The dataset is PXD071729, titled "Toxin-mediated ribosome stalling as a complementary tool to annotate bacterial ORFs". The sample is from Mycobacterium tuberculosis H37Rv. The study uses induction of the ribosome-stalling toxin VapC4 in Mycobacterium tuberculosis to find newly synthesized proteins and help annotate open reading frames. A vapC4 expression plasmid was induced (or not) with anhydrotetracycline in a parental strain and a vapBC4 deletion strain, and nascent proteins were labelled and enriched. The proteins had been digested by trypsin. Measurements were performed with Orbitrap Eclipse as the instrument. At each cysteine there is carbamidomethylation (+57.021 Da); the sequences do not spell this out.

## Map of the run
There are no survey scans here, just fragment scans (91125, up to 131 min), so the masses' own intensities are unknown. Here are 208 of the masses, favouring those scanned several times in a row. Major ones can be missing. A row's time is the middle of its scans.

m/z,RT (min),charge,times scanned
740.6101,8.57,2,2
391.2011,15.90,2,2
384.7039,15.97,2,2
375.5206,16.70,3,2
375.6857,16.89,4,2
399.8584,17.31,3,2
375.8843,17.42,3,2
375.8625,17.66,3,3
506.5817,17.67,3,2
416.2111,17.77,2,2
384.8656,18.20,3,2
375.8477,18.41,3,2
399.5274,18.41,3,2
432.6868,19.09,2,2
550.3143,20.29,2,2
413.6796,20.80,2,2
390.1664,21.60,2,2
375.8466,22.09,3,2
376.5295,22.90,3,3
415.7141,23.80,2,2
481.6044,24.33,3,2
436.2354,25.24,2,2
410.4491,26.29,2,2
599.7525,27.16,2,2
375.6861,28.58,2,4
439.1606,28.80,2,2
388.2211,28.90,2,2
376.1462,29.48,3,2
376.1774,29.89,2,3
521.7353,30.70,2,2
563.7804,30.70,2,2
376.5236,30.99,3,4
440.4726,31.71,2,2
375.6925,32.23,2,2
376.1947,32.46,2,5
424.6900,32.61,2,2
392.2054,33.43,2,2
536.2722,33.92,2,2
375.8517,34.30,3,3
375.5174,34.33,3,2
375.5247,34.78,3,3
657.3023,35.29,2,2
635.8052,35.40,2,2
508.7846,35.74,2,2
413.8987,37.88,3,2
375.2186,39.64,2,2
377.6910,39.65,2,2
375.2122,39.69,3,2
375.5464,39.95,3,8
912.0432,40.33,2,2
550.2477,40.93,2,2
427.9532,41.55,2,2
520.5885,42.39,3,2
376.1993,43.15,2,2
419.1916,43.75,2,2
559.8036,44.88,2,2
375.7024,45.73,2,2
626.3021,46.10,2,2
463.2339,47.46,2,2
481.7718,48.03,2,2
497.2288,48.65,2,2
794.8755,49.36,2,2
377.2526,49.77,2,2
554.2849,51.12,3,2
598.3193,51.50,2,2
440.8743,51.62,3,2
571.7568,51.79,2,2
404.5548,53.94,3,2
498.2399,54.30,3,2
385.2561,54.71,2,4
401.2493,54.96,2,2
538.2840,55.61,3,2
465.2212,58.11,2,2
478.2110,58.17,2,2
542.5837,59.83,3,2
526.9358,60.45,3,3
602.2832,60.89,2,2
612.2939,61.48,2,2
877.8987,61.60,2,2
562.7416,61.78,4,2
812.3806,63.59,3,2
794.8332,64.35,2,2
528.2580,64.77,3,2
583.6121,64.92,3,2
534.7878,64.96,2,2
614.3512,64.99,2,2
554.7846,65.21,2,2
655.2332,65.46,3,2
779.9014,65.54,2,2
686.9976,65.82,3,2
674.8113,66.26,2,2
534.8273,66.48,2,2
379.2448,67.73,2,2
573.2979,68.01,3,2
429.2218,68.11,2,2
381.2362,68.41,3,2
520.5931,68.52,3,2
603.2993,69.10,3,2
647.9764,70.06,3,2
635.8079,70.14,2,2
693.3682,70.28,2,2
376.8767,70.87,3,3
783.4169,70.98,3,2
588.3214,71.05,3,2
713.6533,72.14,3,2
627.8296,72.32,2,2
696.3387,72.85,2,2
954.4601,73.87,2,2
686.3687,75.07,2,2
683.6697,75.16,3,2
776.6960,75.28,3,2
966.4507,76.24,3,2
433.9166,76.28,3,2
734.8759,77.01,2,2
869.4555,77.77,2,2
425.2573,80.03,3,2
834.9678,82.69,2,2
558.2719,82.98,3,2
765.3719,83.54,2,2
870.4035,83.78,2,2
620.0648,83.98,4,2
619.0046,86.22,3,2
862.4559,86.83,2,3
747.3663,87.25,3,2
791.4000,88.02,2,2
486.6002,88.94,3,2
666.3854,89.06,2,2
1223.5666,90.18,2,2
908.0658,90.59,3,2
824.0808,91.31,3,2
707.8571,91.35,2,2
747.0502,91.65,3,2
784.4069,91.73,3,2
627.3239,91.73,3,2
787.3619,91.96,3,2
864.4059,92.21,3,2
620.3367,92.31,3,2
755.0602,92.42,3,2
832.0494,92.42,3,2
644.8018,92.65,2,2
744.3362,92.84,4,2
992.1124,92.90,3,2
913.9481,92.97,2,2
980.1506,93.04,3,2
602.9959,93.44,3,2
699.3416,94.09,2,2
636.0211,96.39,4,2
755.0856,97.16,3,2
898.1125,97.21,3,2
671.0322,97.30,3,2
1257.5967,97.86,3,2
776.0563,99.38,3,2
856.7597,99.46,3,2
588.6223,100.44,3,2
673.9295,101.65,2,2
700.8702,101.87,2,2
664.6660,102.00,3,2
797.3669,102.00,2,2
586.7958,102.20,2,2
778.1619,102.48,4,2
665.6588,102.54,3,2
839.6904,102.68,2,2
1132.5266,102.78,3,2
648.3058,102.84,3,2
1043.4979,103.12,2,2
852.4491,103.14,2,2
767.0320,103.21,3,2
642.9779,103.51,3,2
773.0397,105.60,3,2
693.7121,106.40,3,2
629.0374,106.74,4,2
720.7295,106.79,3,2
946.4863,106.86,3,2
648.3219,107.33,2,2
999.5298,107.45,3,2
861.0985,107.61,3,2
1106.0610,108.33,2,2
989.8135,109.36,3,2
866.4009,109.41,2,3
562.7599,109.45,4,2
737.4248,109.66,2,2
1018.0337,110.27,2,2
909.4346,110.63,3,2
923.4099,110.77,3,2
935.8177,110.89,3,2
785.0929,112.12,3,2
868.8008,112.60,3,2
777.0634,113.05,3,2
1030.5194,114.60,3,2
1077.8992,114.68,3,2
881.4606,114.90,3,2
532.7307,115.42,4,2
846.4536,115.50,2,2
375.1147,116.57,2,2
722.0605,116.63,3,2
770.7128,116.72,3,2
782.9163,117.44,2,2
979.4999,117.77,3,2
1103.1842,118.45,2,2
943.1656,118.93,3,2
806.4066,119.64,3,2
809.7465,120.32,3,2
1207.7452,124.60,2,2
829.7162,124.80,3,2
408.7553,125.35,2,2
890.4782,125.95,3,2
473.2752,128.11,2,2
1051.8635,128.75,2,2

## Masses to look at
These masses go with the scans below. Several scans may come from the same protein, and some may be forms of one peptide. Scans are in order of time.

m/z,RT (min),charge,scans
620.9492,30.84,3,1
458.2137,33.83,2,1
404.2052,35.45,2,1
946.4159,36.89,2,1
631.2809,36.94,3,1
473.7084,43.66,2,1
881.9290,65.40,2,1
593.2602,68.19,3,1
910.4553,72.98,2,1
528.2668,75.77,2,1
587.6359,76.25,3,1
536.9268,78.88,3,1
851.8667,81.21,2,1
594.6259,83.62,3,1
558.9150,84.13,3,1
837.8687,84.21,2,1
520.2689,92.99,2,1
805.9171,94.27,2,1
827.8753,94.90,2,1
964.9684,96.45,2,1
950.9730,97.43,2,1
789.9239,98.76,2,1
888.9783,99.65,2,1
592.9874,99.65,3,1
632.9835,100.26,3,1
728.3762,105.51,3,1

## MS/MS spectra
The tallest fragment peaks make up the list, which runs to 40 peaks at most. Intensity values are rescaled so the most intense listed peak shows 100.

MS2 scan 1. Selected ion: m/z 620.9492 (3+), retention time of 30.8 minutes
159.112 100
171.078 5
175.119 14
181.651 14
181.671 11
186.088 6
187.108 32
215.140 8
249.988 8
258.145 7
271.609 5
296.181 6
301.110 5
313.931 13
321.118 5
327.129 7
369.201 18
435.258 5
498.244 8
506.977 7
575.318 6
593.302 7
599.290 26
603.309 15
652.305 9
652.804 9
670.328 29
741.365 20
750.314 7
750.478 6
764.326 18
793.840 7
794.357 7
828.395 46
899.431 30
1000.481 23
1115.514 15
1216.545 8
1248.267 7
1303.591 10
Rank 1: SVANGESTDTASAATEGHR - 0.99
From: Probable conserved Mce associated membrane protein (Rv0178, O07422)
Assigned peaks: 175.119 y1 +R, 369.201 y3 +GH, 498.244 y4 +E, 599.290 y5 +T, 670.328 y6 +A, 741.365 y7 +A, 828.395 y8 +S, 899.431 y9 +A, 1000.481 y10 +T, 1115.514 y11 +D, 1216.545 y12 +T, 1303.591 y13 +S, 652.305 y13(2+), 187.108 b2 +SV, 258.145 b3 +A, 793.840 y16-17(2+), 159.112 a2, 186.088 internal-AN, 652.804 y13(2+) 13C

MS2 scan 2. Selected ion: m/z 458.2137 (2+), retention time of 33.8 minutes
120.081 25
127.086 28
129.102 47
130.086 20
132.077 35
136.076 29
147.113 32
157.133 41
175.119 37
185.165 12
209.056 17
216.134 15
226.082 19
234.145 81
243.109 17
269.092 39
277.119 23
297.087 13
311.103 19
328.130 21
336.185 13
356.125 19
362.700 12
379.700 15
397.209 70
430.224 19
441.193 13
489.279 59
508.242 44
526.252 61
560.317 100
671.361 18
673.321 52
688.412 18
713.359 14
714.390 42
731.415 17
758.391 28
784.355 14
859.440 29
Rank 1: NQFEYSK - 0.99
From: S-adenosylmethionine-dependent methyltransferase UmaA (umaA, Q6MX39)
Assigned peaks: 147.113 y1 +K, 234.145 y2 +S, 397.209 y3 +Y, 526.252 y4 +E, 673.321 y5 +F, 243.109 b2 +NQ, 129.102 y1-18, 130.086 y1-17, 216.134 y2-18, 508.242 y4-18, 784.355 y6-17, 226.082 b2-17, 120.081 Imm-F, 136.076 Imm-Y

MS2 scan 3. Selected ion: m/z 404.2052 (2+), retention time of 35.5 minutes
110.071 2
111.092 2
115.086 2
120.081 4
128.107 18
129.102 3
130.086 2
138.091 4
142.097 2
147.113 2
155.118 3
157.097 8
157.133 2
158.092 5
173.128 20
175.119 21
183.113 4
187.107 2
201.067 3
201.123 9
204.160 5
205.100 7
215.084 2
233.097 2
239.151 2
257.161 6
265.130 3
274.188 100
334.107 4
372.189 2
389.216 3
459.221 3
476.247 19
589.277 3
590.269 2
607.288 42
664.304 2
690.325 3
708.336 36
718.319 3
Rank 1: VTMSDVR - 0.99
From: S-adenosylmethionine-dependent methyltransferase UmaA (umaA, Q6MX39)
Assigned peaks: 175.119 y1 +R, 274.188 y2 +V, 389.216 y3 +D, 476.247 y4 +S, 607.288 y5 +M, 708.336 y6 +T, 201.123 b2 +VT, 158.092 y1-17, 257.161 y2-17, 372.189 y3-17, 459.221 y4-17, 589.277 y5-18, 690.325 y6-18, 183.113 b2-18, 173.128 a2, 205.100 internal-TM-28, 215.084 internal-TM-18, 233.097 internal-TM, 334.107 internal-MSD

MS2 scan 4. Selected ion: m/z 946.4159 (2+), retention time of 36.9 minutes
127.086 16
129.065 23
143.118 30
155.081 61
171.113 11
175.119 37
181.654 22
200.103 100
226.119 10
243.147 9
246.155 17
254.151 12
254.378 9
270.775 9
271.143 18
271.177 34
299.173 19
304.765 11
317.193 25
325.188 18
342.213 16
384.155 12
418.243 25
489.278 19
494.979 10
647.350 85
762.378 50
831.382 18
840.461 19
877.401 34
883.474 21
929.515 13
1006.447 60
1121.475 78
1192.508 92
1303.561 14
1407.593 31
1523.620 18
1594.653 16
Rank 1: GAAVADSQADEDDSAATAAR - 0.99
From: Probable conserved Mce associated membrane protein (Rv0178, O07422)
Assigned peaks: 175.119 y1 +R, 246.155 y2 +A, 317.193 y3 +A, 418.243 y4 +T, 489.278 y5 +A, 647.350 y7 +SA, 762.378 y8 +D, 877.401 y9 +D, 1006.447 y10 +E, 1121.475 y11 +D, 1192.508 y12 +A, 1407.593 y14 +SQ, 129.065 b2 +GA, 200.103 b3 +A, 299.173 b4 +V, 1303.561 y13-17, 271.177 a4, 143.118 internal-AV-28, 171.113 internal-AV

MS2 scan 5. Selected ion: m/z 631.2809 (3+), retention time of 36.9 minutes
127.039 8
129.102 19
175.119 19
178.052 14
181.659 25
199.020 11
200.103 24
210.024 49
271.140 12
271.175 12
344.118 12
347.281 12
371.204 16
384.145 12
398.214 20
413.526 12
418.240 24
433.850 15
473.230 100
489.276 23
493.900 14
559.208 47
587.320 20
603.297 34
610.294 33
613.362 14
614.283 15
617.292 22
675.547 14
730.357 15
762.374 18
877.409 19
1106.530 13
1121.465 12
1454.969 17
Same neutral mass as scan 4, in a different charge state and at about the same time. The peaks in common include that scan's b3, y1, y4, y5, y8 and y11.
Rank 1: GAAVADSQADEDDSAATAAR - 0.90
From: Probable conserved Mce associated membrane protein (Rv0178, O07422)
Assigned peaks: 175.119 y1 +R, 418.240 y4 +TAA, 489.276 y5 +A, 762.374 y8 +DSA, 1121.465 y11 +DED, 200.103 b3 +GAA

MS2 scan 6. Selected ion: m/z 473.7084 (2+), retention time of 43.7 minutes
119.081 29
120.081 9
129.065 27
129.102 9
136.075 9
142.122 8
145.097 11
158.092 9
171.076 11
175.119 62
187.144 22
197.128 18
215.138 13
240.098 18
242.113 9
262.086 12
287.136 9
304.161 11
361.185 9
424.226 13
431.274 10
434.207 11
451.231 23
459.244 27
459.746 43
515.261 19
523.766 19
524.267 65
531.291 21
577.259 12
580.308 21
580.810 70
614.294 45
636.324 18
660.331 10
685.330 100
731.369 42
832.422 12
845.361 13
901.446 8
Rank 1: TCAYFER - 0.99
From: S-adenosylmethionine-dependent methyltransferase UmaA (umaA, Q6MX39) (or a close relative)
Assigned peaks: 175.119 y1 +R, 304.161 y2 +E, 451.231 y3 +F, 614.294 y4 +Y, 685.330 y5 +A, 845.361 y6 +C, 262.086 b2 +TC, 158.092 y1-17, 287.136 y2-17, 434.207 y3-17, 120.081 Imm-F, 136.075 Imm-Y

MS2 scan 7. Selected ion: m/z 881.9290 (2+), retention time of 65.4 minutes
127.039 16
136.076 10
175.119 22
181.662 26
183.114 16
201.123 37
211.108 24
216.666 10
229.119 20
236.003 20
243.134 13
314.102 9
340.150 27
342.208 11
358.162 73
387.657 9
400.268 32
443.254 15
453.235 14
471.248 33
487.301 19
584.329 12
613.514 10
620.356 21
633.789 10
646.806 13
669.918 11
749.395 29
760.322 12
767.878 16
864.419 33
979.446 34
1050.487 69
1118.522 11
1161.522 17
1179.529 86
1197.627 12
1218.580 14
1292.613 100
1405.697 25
Rank 1: EVEILEADDEGYPKR - 0.99
From: Conserved protein TB16.3 (TB16.3, O53519)
Assigned peaks: 175.119 y1 +R, 400.268 y3 +PK, 620.356 y5 +GY, 749.395 y6 +E, 864.419 y7 +D, 979.446 y8 +D, 1050.487 y9 +A, 1179.529 y10 +E, 1292.613 y11 +L, 646.806 y11(2+), 1405.697 y12 +I, 767.878 y13(2+) +E, 229.119 b2 +EV, 358.162 b3 +E, 471.248 b4 +I, 584.329 b5 +L, 1161.522 y10-18, 211.108 b2-18, 340.150 b3-18, 453.235 b4-18, 201.123 a2, 443.254 a4, 243.134 internal-EI, 136.076 Imm-Y

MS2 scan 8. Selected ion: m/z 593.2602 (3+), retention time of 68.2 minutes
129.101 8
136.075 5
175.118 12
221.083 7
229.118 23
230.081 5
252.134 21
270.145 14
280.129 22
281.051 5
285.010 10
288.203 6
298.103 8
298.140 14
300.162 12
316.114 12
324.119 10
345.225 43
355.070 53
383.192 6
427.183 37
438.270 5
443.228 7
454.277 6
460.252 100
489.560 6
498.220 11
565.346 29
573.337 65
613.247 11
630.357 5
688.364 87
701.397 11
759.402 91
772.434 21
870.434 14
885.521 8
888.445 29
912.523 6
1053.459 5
Rank 1: YM[Oxidation]HYLTGCEHFFR as its M+1 isotope - 0.35; else something else - 0.65
From: S-adenosylmethionine-dependent methyltransferase UmaA (umaA, Q6MX39), if the peptide is right
Assigned peaks: 175.118 y1 +R, 1053.459 y8, 489.560 y11(3+) +HYL, 136.075 Imm-Y

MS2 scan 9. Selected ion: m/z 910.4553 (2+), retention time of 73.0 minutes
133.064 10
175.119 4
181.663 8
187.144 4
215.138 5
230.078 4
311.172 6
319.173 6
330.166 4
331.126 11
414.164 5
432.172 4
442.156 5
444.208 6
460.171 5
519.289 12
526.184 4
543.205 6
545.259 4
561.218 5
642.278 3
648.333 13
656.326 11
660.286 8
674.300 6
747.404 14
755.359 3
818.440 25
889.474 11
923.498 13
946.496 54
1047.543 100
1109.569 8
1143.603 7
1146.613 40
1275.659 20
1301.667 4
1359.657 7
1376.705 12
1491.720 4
Rank 1: ITNDTEVTGAAVESLSGR - 0.99
From: Probable conserved Mce associated membrane protein (Rv0178, O07422)
Assigned peaks: 175.119 y1 +R, 319.173 y3 +SG, 519.289 y5 +SL, 648.333 y6 +E, 747.404 y7 +V, 818.440 y8 +A, 889.474 y9 +A, 946.496 y10 +G, 1047.543 y11 +T, 1146.613 y12 +V, 1275.659 y13 +E, 1376.705 y14 +T, 1491.720 y15 +D, 215.138 b2 +IT, 444.208 b4 +ND, 545.259 b5 +T, 674.300 b6 +E, 311.172 b3-18, 755.359 b7-18, 187.144 a2, 230.078 internal-ND, 330.166 internal-TEV, 331.126 internal-TND, 432.172 internal-TNDT, 460.171 internal-NDTE

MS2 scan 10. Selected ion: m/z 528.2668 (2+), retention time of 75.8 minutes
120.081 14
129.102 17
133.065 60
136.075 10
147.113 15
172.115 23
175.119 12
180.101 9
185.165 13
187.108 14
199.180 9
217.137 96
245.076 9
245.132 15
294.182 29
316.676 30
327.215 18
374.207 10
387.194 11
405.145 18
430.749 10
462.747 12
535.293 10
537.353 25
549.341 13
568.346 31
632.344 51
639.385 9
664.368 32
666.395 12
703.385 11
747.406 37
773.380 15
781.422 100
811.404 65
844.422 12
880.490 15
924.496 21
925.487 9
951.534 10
Rank 1: MLM[Oxidation]DAAIFK - 0.99
From: Conserved protein TB16.3 (TB16.3, O53519)
Assigned peaks: 147.113 y1 +K, 294.182 y2 +F, 549.341 y5 +AAI, 664.368 y6 +D, 811.404 y7 +M[Oxidation], 924.496 y8 +L, 462.747 y8(2+), 245.132 b2 +ML, 129.102 y1-18, 747.406 y7-64, 430.749 y8-64(2+), 217.137 a2, 405.145 internal-M[Oxidation]DAA, 120.081 Imm-F
Probably mixed in: RGLPIEDVAPAGM[Oxidation]LK (3+), giving 327.215 b3, 535.293 y5, 537.353 b5, 632.344 y6, 666.395 b6, 703.385 y7, 781.422 b7, 880.490 b8, 951.534 b9

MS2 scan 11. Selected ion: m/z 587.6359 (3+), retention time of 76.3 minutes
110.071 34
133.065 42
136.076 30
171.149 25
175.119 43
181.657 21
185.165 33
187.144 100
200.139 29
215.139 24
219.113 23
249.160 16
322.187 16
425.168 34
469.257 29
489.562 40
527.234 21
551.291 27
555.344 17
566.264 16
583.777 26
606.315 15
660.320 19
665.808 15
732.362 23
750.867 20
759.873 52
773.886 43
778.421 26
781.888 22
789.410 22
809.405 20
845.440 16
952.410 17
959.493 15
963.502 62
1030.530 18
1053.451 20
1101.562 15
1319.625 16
Rank 1: TLNIW[Dioxidation]AANLEANKDR - 0.90
From: S-adenosylmethionine-dependent methyltransferase UmaA (umaA, Q6MX39)
Assigned peaks: 175.119 y1 +R, 732.362 y6, 845.440 y7 +L, 959.493 y8 +N, 1030.530 y9 +A, 1101.562 y10 +A, 551.291 y10(2+), 1319.625 y11 +W[Dioxidation], 660.320 y11(2+), 773.886 y13(2+) +NI, 215.139 b2 +TL, 187.144 a2

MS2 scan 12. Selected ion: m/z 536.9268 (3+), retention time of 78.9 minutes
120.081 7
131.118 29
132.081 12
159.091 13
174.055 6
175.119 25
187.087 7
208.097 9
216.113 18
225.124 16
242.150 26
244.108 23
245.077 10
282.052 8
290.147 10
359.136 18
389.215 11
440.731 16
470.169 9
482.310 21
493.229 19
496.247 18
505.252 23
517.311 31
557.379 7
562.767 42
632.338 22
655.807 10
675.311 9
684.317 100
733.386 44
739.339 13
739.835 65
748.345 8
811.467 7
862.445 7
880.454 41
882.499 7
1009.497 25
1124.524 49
Rank 1: LQGWDEFTDKVDR - 0.99
From: S-adenosylmethionine-dependent methyltransferase UmaA (umaA, Q6MX39)
Assigned peaks: 175.119 y1 +R, 290.147 y2 +D, 389.215 y3 +V, 517.311 y4 +K, 632.338 y5 +D, 733.386 y6 +T, 880.454 y7 +F, 440.731 y7(2+), 1009.497 y8 +E, 505.252 y8(2+), 1124.524 y9 +D, 562.767 y9(2+), 655.807 y10(2+) +W, 684.317 y11(2+) +G, 748.345 y12(2+) +Q, 242.150 b2 +LQ, 862.445 y7-18, 496.247 y8-18(2+), 675.311 y11-18(2+), 739.339 y12-18(2+), 739.835 y12-17(2+), 225.124 b2-17, 216.113 internal-GW-28, 244.108 internal-GW, 245.077 internal-DE, 359.136 internal-GWD, 120.081 Imm-F, 159.091 Imm-W

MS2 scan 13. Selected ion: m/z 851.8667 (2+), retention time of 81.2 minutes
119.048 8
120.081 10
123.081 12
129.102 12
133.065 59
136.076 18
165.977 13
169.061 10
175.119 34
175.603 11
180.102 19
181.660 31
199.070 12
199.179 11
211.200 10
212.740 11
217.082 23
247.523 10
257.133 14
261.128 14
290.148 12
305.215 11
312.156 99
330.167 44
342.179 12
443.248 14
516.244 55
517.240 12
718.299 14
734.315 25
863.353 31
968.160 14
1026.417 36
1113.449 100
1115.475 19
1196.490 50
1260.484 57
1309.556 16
Rank 1: DTLIM[Oxidation]SYEW[Dioxidation]PEDR - 0.90
From: Conserved protein TB16.3 (TB16.3, O53519)
Assigned peaks: 175.119 y1 +R, 290.148 y2 +D, 516.244 y4 +PE, 734.315 y5 +W[Dioxidation], 863.353 y6 +E, 1026.417 y7 +Y, 1113.449 y8 +S, 1260.484 y9 +M[Oxidation], 217.082 b2 +DT, 330.167 b3 +L, 443.248 b4 +I, 1196.490 y9-64, 199.070 b2-18, 312.156 b3-18, 261.128 internal-IM[Oxidation], 136.076 Imm-Y

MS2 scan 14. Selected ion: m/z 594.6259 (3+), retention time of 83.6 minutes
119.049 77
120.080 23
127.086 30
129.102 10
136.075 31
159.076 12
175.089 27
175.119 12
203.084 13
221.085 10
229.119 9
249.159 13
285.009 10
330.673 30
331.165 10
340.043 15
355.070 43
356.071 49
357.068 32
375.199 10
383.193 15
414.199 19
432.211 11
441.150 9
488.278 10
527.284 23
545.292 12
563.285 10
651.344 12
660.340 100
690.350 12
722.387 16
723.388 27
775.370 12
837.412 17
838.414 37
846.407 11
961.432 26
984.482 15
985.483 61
Rank 1: TTQTIYIDADPGEVMK - 0.99
From: Conserved protein TB16.3 (TB16.3, O53519)
Assigned peaks: 563.285 y5, 660.340 y6 +P, 330.673 y6(2+), 775.370 y7 +D, 846.407 y8 +A, 961.432 y9 +D, 331.165 b3 +TTQ, 432.211 b4 +T, 545.292 b5 +I, 129.102 y1-18, 414.199 b4-18, 527.284 b5-18, 690.350 b6-18, 383.193 internal-PGEV, 136.075 Imm-Y
Probably mixed in: AMFDAYLAER (2+), giving 175.119 y1, 203.084 b2, 375.199 y3, 651.344 y5, 722.387 y6, 837.412 y7, 984.482 y8

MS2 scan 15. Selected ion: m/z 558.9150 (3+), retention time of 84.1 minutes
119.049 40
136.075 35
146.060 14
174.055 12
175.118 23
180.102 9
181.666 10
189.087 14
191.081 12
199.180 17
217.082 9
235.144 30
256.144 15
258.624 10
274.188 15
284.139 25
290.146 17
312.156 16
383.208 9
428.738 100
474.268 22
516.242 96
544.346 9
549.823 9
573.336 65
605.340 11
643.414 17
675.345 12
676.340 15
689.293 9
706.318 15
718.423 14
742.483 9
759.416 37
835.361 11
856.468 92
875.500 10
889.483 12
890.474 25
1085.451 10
Compared with scan 13, this peptide measures about 28.00 Da lighter. Recurring here: that scan's b2, y1, y2 and y4. Moved by the same mass: that scan's y5 to 706.318, y6 to 835.361, y8 to 1085.451.
Rank 1: DTLIM[Oxidation]SYEW[Trp->Kynurenin]PEDR - 0.90
From: Conserved protein TB16.3 (TB16.3, O53519)
Assigned peaks: 175.118 y1 +R, 290.146 y2 +D, 516.242 y4 +PE, 258.624 y4(2+), 706.318 y5 +W[Trp->Kynurenin], 835.361 y6 +E, 1085.451 y8 +SY, 217.082 b2 +DT, 689.293 y5-17, 312.156 b3-18, 189.087 a2, 136.075 Imm-Y

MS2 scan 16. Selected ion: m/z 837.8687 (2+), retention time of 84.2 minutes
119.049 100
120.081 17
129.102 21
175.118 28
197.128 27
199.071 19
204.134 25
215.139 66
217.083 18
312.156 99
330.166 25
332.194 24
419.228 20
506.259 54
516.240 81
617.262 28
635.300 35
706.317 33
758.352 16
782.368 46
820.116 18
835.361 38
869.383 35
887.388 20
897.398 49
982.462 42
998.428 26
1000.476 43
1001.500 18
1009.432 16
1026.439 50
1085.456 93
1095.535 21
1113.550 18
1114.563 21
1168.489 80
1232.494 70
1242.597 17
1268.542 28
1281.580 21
Same neutral mass as scan 15, in a different charge state and at about the same time. Shared peaks include that scan's b2, y1, y4, y5, y6 and y8.
Rank 1: DTLIM[Oxidation]SYEW[Trp->Kynurenin]PEDR - 0.90
From: Conserved protein TB16.3 (TB16.3, O53519)
Assigned peaks: 175.118 y1 +R, 516.240 y4 +PED, 706.317 y5 +W[Trp->Kynurenin], 835.361 y6 +E, 998.428 y7 +Y, 1085.456 y8 +S, 1232.494 y9 +M[Oxidation], 217.083 b2 +DT, 330.166 b3 +L, 1168.489 y9-64, 1281.580 y10-64, 199.071 b2-18, 312.156 b3-18

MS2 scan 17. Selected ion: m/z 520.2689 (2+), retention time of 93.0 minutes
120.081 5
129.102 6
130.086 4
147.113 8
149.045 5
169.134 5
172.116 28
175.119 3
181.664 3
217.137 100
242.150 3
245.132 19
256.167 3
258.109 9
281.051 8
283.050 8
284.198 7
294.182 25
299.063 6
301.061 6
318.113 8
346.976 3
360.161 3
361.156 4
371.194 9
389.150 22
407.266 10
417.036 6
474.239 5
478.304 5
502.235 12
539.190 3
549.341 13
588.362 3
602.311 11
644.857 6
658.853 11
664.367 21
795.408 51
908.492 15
Relative to scan 10, the neutral mass is about 16.00 Da lighter. The peaks in common include that scan's b2, y1, y2, y5 and y6. Moved by the same mass: scan 10's y7 to 795.408, y8 to 908.492.
Rank 1: MLMDAAIFK - 0.99
From: Conserved protein TB16.3 (TB16.3, O53519)
Assigned peaks: 147.113 y1 +K, 294.182 y2 +F, 407.266 y3 +I, 478.304 y4 +A, 549.341 y5 +A, 664.367 y6 +D, 795.408 y7 +M, 908.492 y8 +L, 245.132 b2 +ML, 129.102 y1-18, 130.086 y1-17, 217.137 a2, 256.167 internal-AAI, 258.109 internal-DAA, 318.113 internal-MDA, 360.161 internal-LMD, 371.194 internal-DAAI, 389.150 internal-MDAA, 120.081 Imm-F

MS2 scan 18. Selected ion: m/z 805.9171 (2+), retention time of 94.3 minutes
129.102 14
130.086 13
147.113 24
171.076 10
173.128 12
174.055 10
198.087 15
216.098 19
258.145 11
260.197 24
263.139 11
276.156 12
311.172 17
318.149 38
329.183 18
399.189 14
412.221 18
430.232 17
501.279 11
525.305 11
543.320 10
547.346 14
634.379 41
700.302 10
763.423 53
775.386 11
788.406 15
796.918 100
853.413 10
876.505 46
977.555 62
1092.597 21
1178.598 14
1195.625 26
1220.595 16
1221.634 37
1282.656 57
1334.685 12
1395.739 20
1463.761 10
Rank 1: QSLSW[Dioxidation]TLESSSLLK - 0.90
From: Conserved protein TB16.3 (TB16.3, O53519)
Assigned peaks: 147.113 y1 +K, 260.197 y2 +L, 547.346 y5 +SSL, 634.379 y6 +S, 763.423 y7 +E, 876.505 y8 +L, 977.555 y9 +T, 1195.625 y10 +W[Dioxidation], 1282.656 y11 +S, 1395.739 y12 +L, 216.098 b2 +QS, 329.183 b3 +L, 129.102 y1-18, 130.086 y1-17, 1178.598 y10-17, 198.087 b2-18, 311.172 b3-18, 399.189 b4-17, 796.918 precursor-18(2+)

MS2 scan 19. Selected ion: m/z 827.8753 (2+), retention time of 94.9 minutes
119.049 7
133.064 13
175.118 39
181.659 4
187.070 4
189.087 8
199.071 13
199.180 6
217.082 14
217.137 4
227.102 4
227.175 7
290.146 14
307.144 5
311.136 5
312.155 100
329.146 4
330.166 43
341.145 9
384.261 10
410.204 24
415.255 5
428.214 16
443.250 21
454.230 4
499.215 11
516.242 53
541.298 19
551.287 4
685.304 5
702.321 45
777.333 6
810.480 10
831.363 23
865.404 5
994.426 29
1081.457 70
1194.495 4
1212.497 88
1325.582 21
Relative to scan 16, this peptide measures about 19.99 Da lighter. Shared peaks include scan 16's b2, b3, y1 and y4. Moved by the same mass: scan 16's y9 to 1212.497.
Rank 1: DTLIMSYEWPEDR - 0.99
From: Conserved protein TB16.3 (TB16.3, O53519)
Assigned peaks: 175.118 y1 +R, 290.146 y2 +D, 516.242 y4 +PE, 702.321 y5 +W, 831.363 y6 +E, 994.426 y7 +Y, 1081.457 y8 +S, 1212.497 y9 +M, 1325.582 y10 +I, 217.082 b2 +DT, 330.166 b3 +L, 443.250 b4 +I, 499.215 y4-17, 1194.495 y9-18, 199.071 b2-18, 312.155 b3-18, 189.087 a2, 415.255 a4, 199.180 internal-LI-28, 227.102 internal-PE, 227.175 internal-LI

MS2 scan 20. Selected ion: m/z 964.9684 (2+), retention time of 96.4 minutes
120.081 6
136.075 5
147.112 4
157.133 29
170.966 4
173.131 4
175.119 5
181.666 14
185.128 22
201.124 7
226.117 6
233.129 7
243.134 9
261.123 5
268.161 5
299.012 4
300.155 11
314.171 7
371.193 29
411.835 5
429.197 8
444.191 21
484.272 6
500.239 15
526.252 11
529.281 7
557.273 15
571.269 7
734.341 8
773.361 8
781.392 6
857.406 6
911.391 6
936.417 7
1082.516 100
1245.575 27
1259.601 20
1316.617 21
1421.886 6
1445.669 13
Rank 1: AIADIEAYPQW[Dioxidation]ISEYK - 0.85; else something else - 0.15
From: Conserved protein TB16.3 (TB16.3, O53519)
Assigned peaks: 147.112 y1 +K, 526.252 y4 +SEY, 857.406 y6 +W[Dioxidation]I, 1082.516 y8 +PQ, 1245.575 y9 +Y, 1316.617 y10 +A, 1445.669 y11 +E, 185.128 b2 +AI, 371.193 b4 +AD, 484.272 b5 +I, 157.133 a2, 201.124 internal-IS, 226.117 internal-PQ, 233.129 internal-YP-28, 243.134 internal-IE, 261.123 internal-YP, 300.155 internal-IAD, 314.171 internal-IEA, 429.197 internal-ADIE, 444.191 internal-PQW[Dioxidation], 557.273 internal-PQW[Dioxidation]I, 136.075 Imm-Y

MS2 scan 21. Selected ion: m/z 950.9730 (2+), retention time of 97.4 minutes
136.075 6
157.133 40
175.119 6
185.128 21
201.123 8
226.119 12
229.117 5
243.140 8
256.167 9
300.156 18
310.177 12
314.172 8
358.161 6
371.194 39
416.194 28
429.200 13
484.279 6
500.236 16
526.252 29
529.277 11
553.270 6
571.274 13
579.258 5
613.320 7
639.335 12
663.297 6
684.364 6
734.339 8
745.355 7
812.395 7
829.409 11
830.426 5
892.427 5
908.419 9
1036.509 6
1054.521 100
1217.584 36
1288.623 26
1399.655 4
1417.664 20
Relative to scan 20, the neutral mass is about 27.99 Da lighter. Shared peaks include scan 20's b2, b4, b5 and y4. Shifted by that mass: that scan's y6 to 829.409, y8 to 1054.521, y9 to 1217.584, y10 to 1288.623, y11 to 1417.664.
Rank 1: AIADIEAYPQW[Trp->Kynurenin]ISEYK - 0.90
From: Conserved protein TB16.3 (TB16.3, O53519)
Assigned peaks: 310.177 y2 +YK, 526.252 y4 +SE, 639.335 y5 +I, 829.409 y6 +W[Trp->Kynurenin], 1054.521 y8 +PQ, 1217.584 y9 +Y, 1288.623 y10 +A, 1417.664 y11 +E, 185.128 b2 +AI, 256.167 b3 +A, 371.194 b4 +D, 484.279 b5 +I, 613.320 b6 +E, 684.364 b7 +A, 1036.509 y8-18, 1399.655 y11-18, 157.133 a2, 201.123 internal-IS, 226.119 internal-PQ, 229.117 internal-DI, 300.156 internal-IAD, 314.172 internal-IEA, 358.161 internal-DIE, 416.194 internal-PQW[Trp->Kynurenin], 429.200 internal-ADIE, 529.277 internal-PQW[Trp->Kynurenin]I, 579.258 internal-YPQW[Trp->Kynurenin], 745.355 internal-PQW[Trp->Kynurenin]ISE, 136.075 Imm-Y

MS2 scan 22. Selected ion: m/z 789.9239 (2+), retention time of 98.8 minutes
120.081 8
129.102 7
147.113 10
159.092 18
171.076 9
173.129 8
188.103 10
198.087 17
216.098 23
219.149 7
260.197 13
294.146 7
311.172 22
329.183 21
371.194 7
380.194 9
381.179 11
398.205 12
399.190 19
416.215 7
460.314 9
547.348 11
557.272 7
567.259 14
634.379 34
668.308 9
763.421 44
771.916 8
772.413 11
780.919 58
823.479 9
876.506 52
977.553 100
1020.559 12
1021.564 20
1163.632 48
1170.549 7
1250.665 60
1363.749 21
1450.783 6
Compared with scan 18, the neutral mass is about 31.99 Da lighter. Shared peaks include scan 18's b3, y1, y2, y5, y6, y7, y8 and y9. Moved by the same mass: that scan's y10 to 1163.632, y11 to 1250.665, y12 to 1363.749.
Rank 1: QSLSWTLESSSLLK - 0.99
From: Conserved protein TB16.3 (TB16.3, O53519)
Assigned peaks: 147.113 y1 +K, 260.197 y2 +L, 460.314 y4 +SL, 547.348 y5 +S, 634.379 y6 +S, 763.421 y7 +E, 876.506 y8 +L, 977.553 y9 +T, 1163.632 y10 +W, 1250.665 y11 +S, 1363.749 y12 +L, 1450.783 y13 +S, 216.098 b2 +QS, 329.183 b3 +L, 416.215 b4 +S, 129.102 y1-18, 198.087 b2-18, 311.172 b3-18, 398.205 b4-18, 399.190 b4-17, 188.103 a2, 780.919 precursor-18(2+), 159.092 Imm-W

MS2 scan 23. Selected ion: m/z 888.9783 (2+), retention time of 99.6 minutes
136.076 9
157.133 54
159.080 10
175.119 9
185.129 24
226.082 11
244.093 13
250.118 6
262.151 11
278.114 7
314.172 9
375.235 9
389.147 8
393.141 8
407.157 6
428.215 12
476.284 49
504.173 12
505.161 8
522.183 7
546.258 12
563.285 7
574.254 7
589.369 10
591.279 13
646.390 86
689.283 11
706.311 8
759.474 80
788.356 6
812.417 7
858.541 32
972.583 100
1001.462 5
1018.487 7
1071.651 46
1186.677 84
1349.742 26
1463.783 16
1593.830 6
Rank 1: AIENYDVNVIGITLSR - 0.99
From: S-adenosylmethionine-dependent methyltransferase UmaA (umaA, Q6MX39)
Assigned peaks: 175.119 y1 +R, 262.151 y2 +S, 375.235 y3 +L, 476.284 y4 +T, 589.369 y5 +I, 646.390 y6 +G, 759.474 y7 +I, 858.541 y8 +V, 972.583 y9 +N, 1071.651 y10 +V, 1186.677 y11 +D, 1349.742 y12 +Y, 1463.783 y13 +N, 185.129 b2 +AI, 314.172 b3 +E, 428.215 b4 +N, 591.279 b5 +Y, 706.311 b6 +D, 1018.487 b9 +VNV, 574.254 b5-17, 689.283 b6-17, 1001.462 b9-17, 157.133 a2, 563.285 a5, 226.082 internal-EN-18, 244.093 internal-EN, 250.118 internal-NY-28, 278.114 internal-NY, 389.147 internal-ENY-18, 393.141 internal-NYD, 407.157 internal-ENY, 522.183 internal-ENYD, 136.076 Imm-Y

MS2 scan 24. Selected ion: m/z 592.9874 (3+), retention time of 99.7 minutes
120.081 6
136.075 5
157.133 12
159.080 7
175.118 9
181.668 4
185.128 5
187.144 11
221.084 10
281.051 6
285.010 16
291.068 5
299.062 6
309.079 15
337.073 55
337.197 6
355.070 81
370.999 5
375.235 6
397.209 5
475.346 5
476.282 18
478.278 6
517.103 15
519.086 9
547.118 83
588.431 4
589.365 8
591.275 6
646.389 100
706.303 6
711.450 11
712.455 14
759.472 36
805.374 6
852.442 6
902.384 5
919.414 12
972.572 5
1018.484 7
The same neutral mass as scan 23, in a different charge state and at about the same time. Shared peaks include that scan's b6, b9, y1, y3, y4, y5, y6 and y7.
Rank 1: AIENYDVNVIGITLSR - 0.99
From: S-adenosylmethionine-dependent methyltransferase UmaA (umaA, Q6MX39)
Assigned peaks: 175.118 y1 +R, 375.235 y3 +LS, 476.282 y4 +T, 589.365 y5 +I, 646.389 y6 +G, 759.472 y7 +I, 185.128 b2 +AI, 591.275 b5 +ENY, 706.303 b6 +D, 805.374 b7 +V, 919.414 b8 +N, 1018.484 b9 +V, 478.278 y9-17(2+), 902.384 b8-17, 157.133 a2, 136.075 Imm-Y

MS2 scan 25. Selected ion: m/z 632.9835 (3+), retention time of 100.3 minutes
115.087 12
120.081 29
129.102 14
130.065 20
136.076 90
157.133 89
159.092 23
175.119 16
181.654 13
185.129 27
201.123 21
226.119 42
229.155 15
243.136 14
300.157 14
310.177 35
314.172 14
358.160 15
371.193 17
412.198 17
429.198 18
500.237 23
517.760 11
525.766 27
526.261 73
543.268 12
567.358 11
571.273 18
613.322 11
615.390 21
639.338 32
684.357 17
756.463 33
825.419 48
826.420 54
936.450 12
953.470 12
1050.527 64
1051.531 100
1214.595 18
Relative to scan 21, the neutral mass is about 4.00 Da lighter. The peaks in common include that scan's b2, b4, b6, b7, y2 and y5. Moved by the same mass: scan 21's y6 to 825.419, y8 to 1050.527.
Rank 1: AIADIEAYPQWISEYK - 0.99
From: Conserved protein TB16.3 (TB16.3, O53519)
Assigned peaks: 310.177 y2 +YK, 639.338 y5 +ISE, 825.419 y6 +W, 953.470 y7 +Q, 1050.527 y8 +P, 525.766 y8(2+), 185.129 b2 +AI, 371.193 b4 +AD, 613.322 b6 +IE, 684.357 b7 +A, 129.102 y1-18, 936.450 y7-17, 157.133 a2, 201.123 internal-IS, 226.119 internal-PQ, 243.136 internal-IE, 300.157 internal-IAD, 314.172 internal-IEA, 358.160 internal-DIE, 412.198 internal-PQW, 429.198 internal-ADIE, 136.076 Imm-Y, 159.092 Imm-W

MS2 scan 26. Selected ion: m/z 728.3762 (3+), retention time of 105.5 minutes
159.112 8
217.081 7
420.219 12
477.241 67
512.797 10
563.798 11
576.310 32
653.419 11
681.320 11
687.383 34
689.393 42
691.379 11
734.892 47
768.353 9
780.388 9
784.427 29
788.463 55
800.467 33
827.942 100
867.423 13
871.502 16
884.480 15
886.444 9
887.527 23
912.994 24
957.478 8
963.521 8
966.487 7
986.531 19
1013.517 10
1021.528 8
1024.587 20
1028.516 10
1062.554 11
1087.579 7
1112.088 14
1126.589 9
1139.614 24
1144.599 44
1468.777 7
Rank 1: APFLAAVEDGALAATQFHPEK - 0.60; else something else - 0.40
From: Imidazole glycerol phosphate synthase subunit HisH (hisH, P9WMM1), if the peptide is right
Assigned peaks: 886.444 y7, 957.478 y8 +A, 1028.516 y9 +A, 768.353 y6-17
Probably mixed in: KPFQSVIADTGISVSEIDHVVLVGGSTR (4+), giving 420.219 y4, 477.241 y5, 576.310 y6, 687.383 b6, 689.393 y7, 788.463 y8, 800.467 b7, 871.502 b8, 887.527 y9, 986.531 b9, 1024.587 y10, 1087.579 b10, 1139.614 y11, 1144.599 b11, 1468.777 y14

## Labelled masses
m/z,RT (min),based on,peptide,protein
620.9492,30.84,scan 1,SVANGESTDTASAATEGHR,Probable conserved Mce associated membrane protein (O07422)
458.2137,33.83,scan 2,NQFEYSK,umaA
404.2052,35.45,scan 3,VTMSDVR,umaA
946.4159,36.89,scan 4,GAAVADSQADEDDSAATAAR,Probable conserved Mce associated membrane protein (O07422)
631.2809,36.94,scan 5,GAAVADSQADEDDSAATAAR,Probable conserved Mce associated membrane protein (O07422)
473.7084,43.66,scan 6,TCAYFER,umaA (or a close relative)
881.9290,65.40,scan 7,EVEILEADDEGYPKR,TB16.3
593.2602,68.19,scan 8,YM[Oxidation]HYLTGCEHFFR as its M+1 isotope (only a guess),"umaA, if the peptide is right"
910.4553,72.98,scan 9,ITNDTEVTGAAVESLSGR,Probable conserved Mce associated membrane protein (O07422)
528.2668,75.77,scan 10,MLM[Oxidation]DAAIFK,TB16.3
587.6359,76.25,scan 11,TLNIW[Dioxidation]AANLEANKDR,umaA
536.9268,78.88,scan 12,LQGWDEFTDKVDR,umaA
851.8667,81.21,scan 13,DTLIM[Oxidation]SYEW[Dioxidation]PEDR,TB16.3
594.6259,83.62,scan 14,TTQTIYIDADPGEVMK,TB16.3
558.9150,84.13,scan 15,DTLIM[Oxidation]SYEW[Trp->Kynurenin]PEDR,TB16.3
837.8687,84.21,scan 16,DTLIM[Oxidation]SYEW[Trp->Kynurenin]PEDR,TB16.3
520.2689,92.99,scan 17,MLMDAAIFK,TB16.3
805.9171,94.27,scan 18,QSLSW[Dioxidation]TLESSSLLK,TB16.3
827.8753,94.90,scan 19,DTLIMSYEWPEDR,TB16.3
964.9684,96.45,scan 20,AIADIEAYPQW[Dioxidation]ISEYK,TB16.3
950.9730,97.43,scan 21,AIADIEAYPQW[Trp->Kynurenin]ISEYK,TB16.3
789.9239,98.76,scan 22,QSLSWTLESSSLLK,TB16.3
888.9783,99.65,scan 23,AIENYDVNVIGITLSR,umaA
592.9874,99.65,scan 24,AIENYDVNVIGITLSR,umaA
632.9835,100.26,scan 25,AIADIEAYPQWISEYK,TB16.3
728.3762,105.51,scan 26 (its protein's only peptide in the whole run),APFLAAVEDGALAATQFHPEK (uncertain),"hisH, if the peptide is right (rests on one peptide)"

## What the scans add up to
- Scans 1, 4, 5 and 9: 3 peptides of Probable conserved Mce associated membrane protein (Rv0178, O07422). These scans cover residues 15-33, 46-65 and 171-188 of its 244 residues.
- Scans 2, 3, 6, 11, 12, 23 and 24: 6 peptides of S-adenosylmethionine-dependent methyltransferase UmaA (umaA, Q6MX39). These scans cover residues 33-39, 81-103, 119-131, 183-189 and 234-248 of its 286 residues. 1 of the peptides could also come from a close relative. Scan 8 may belong here too.
- Scans 7, 10, 13, 14, 15, 16, 17, 18, 19, 20, 21, 22 and 25: 6 peptides of Conserved protein TB16.3 (TB16.3, O53519). These scans cover residues 5-51 and 54-89 of its 144 residues.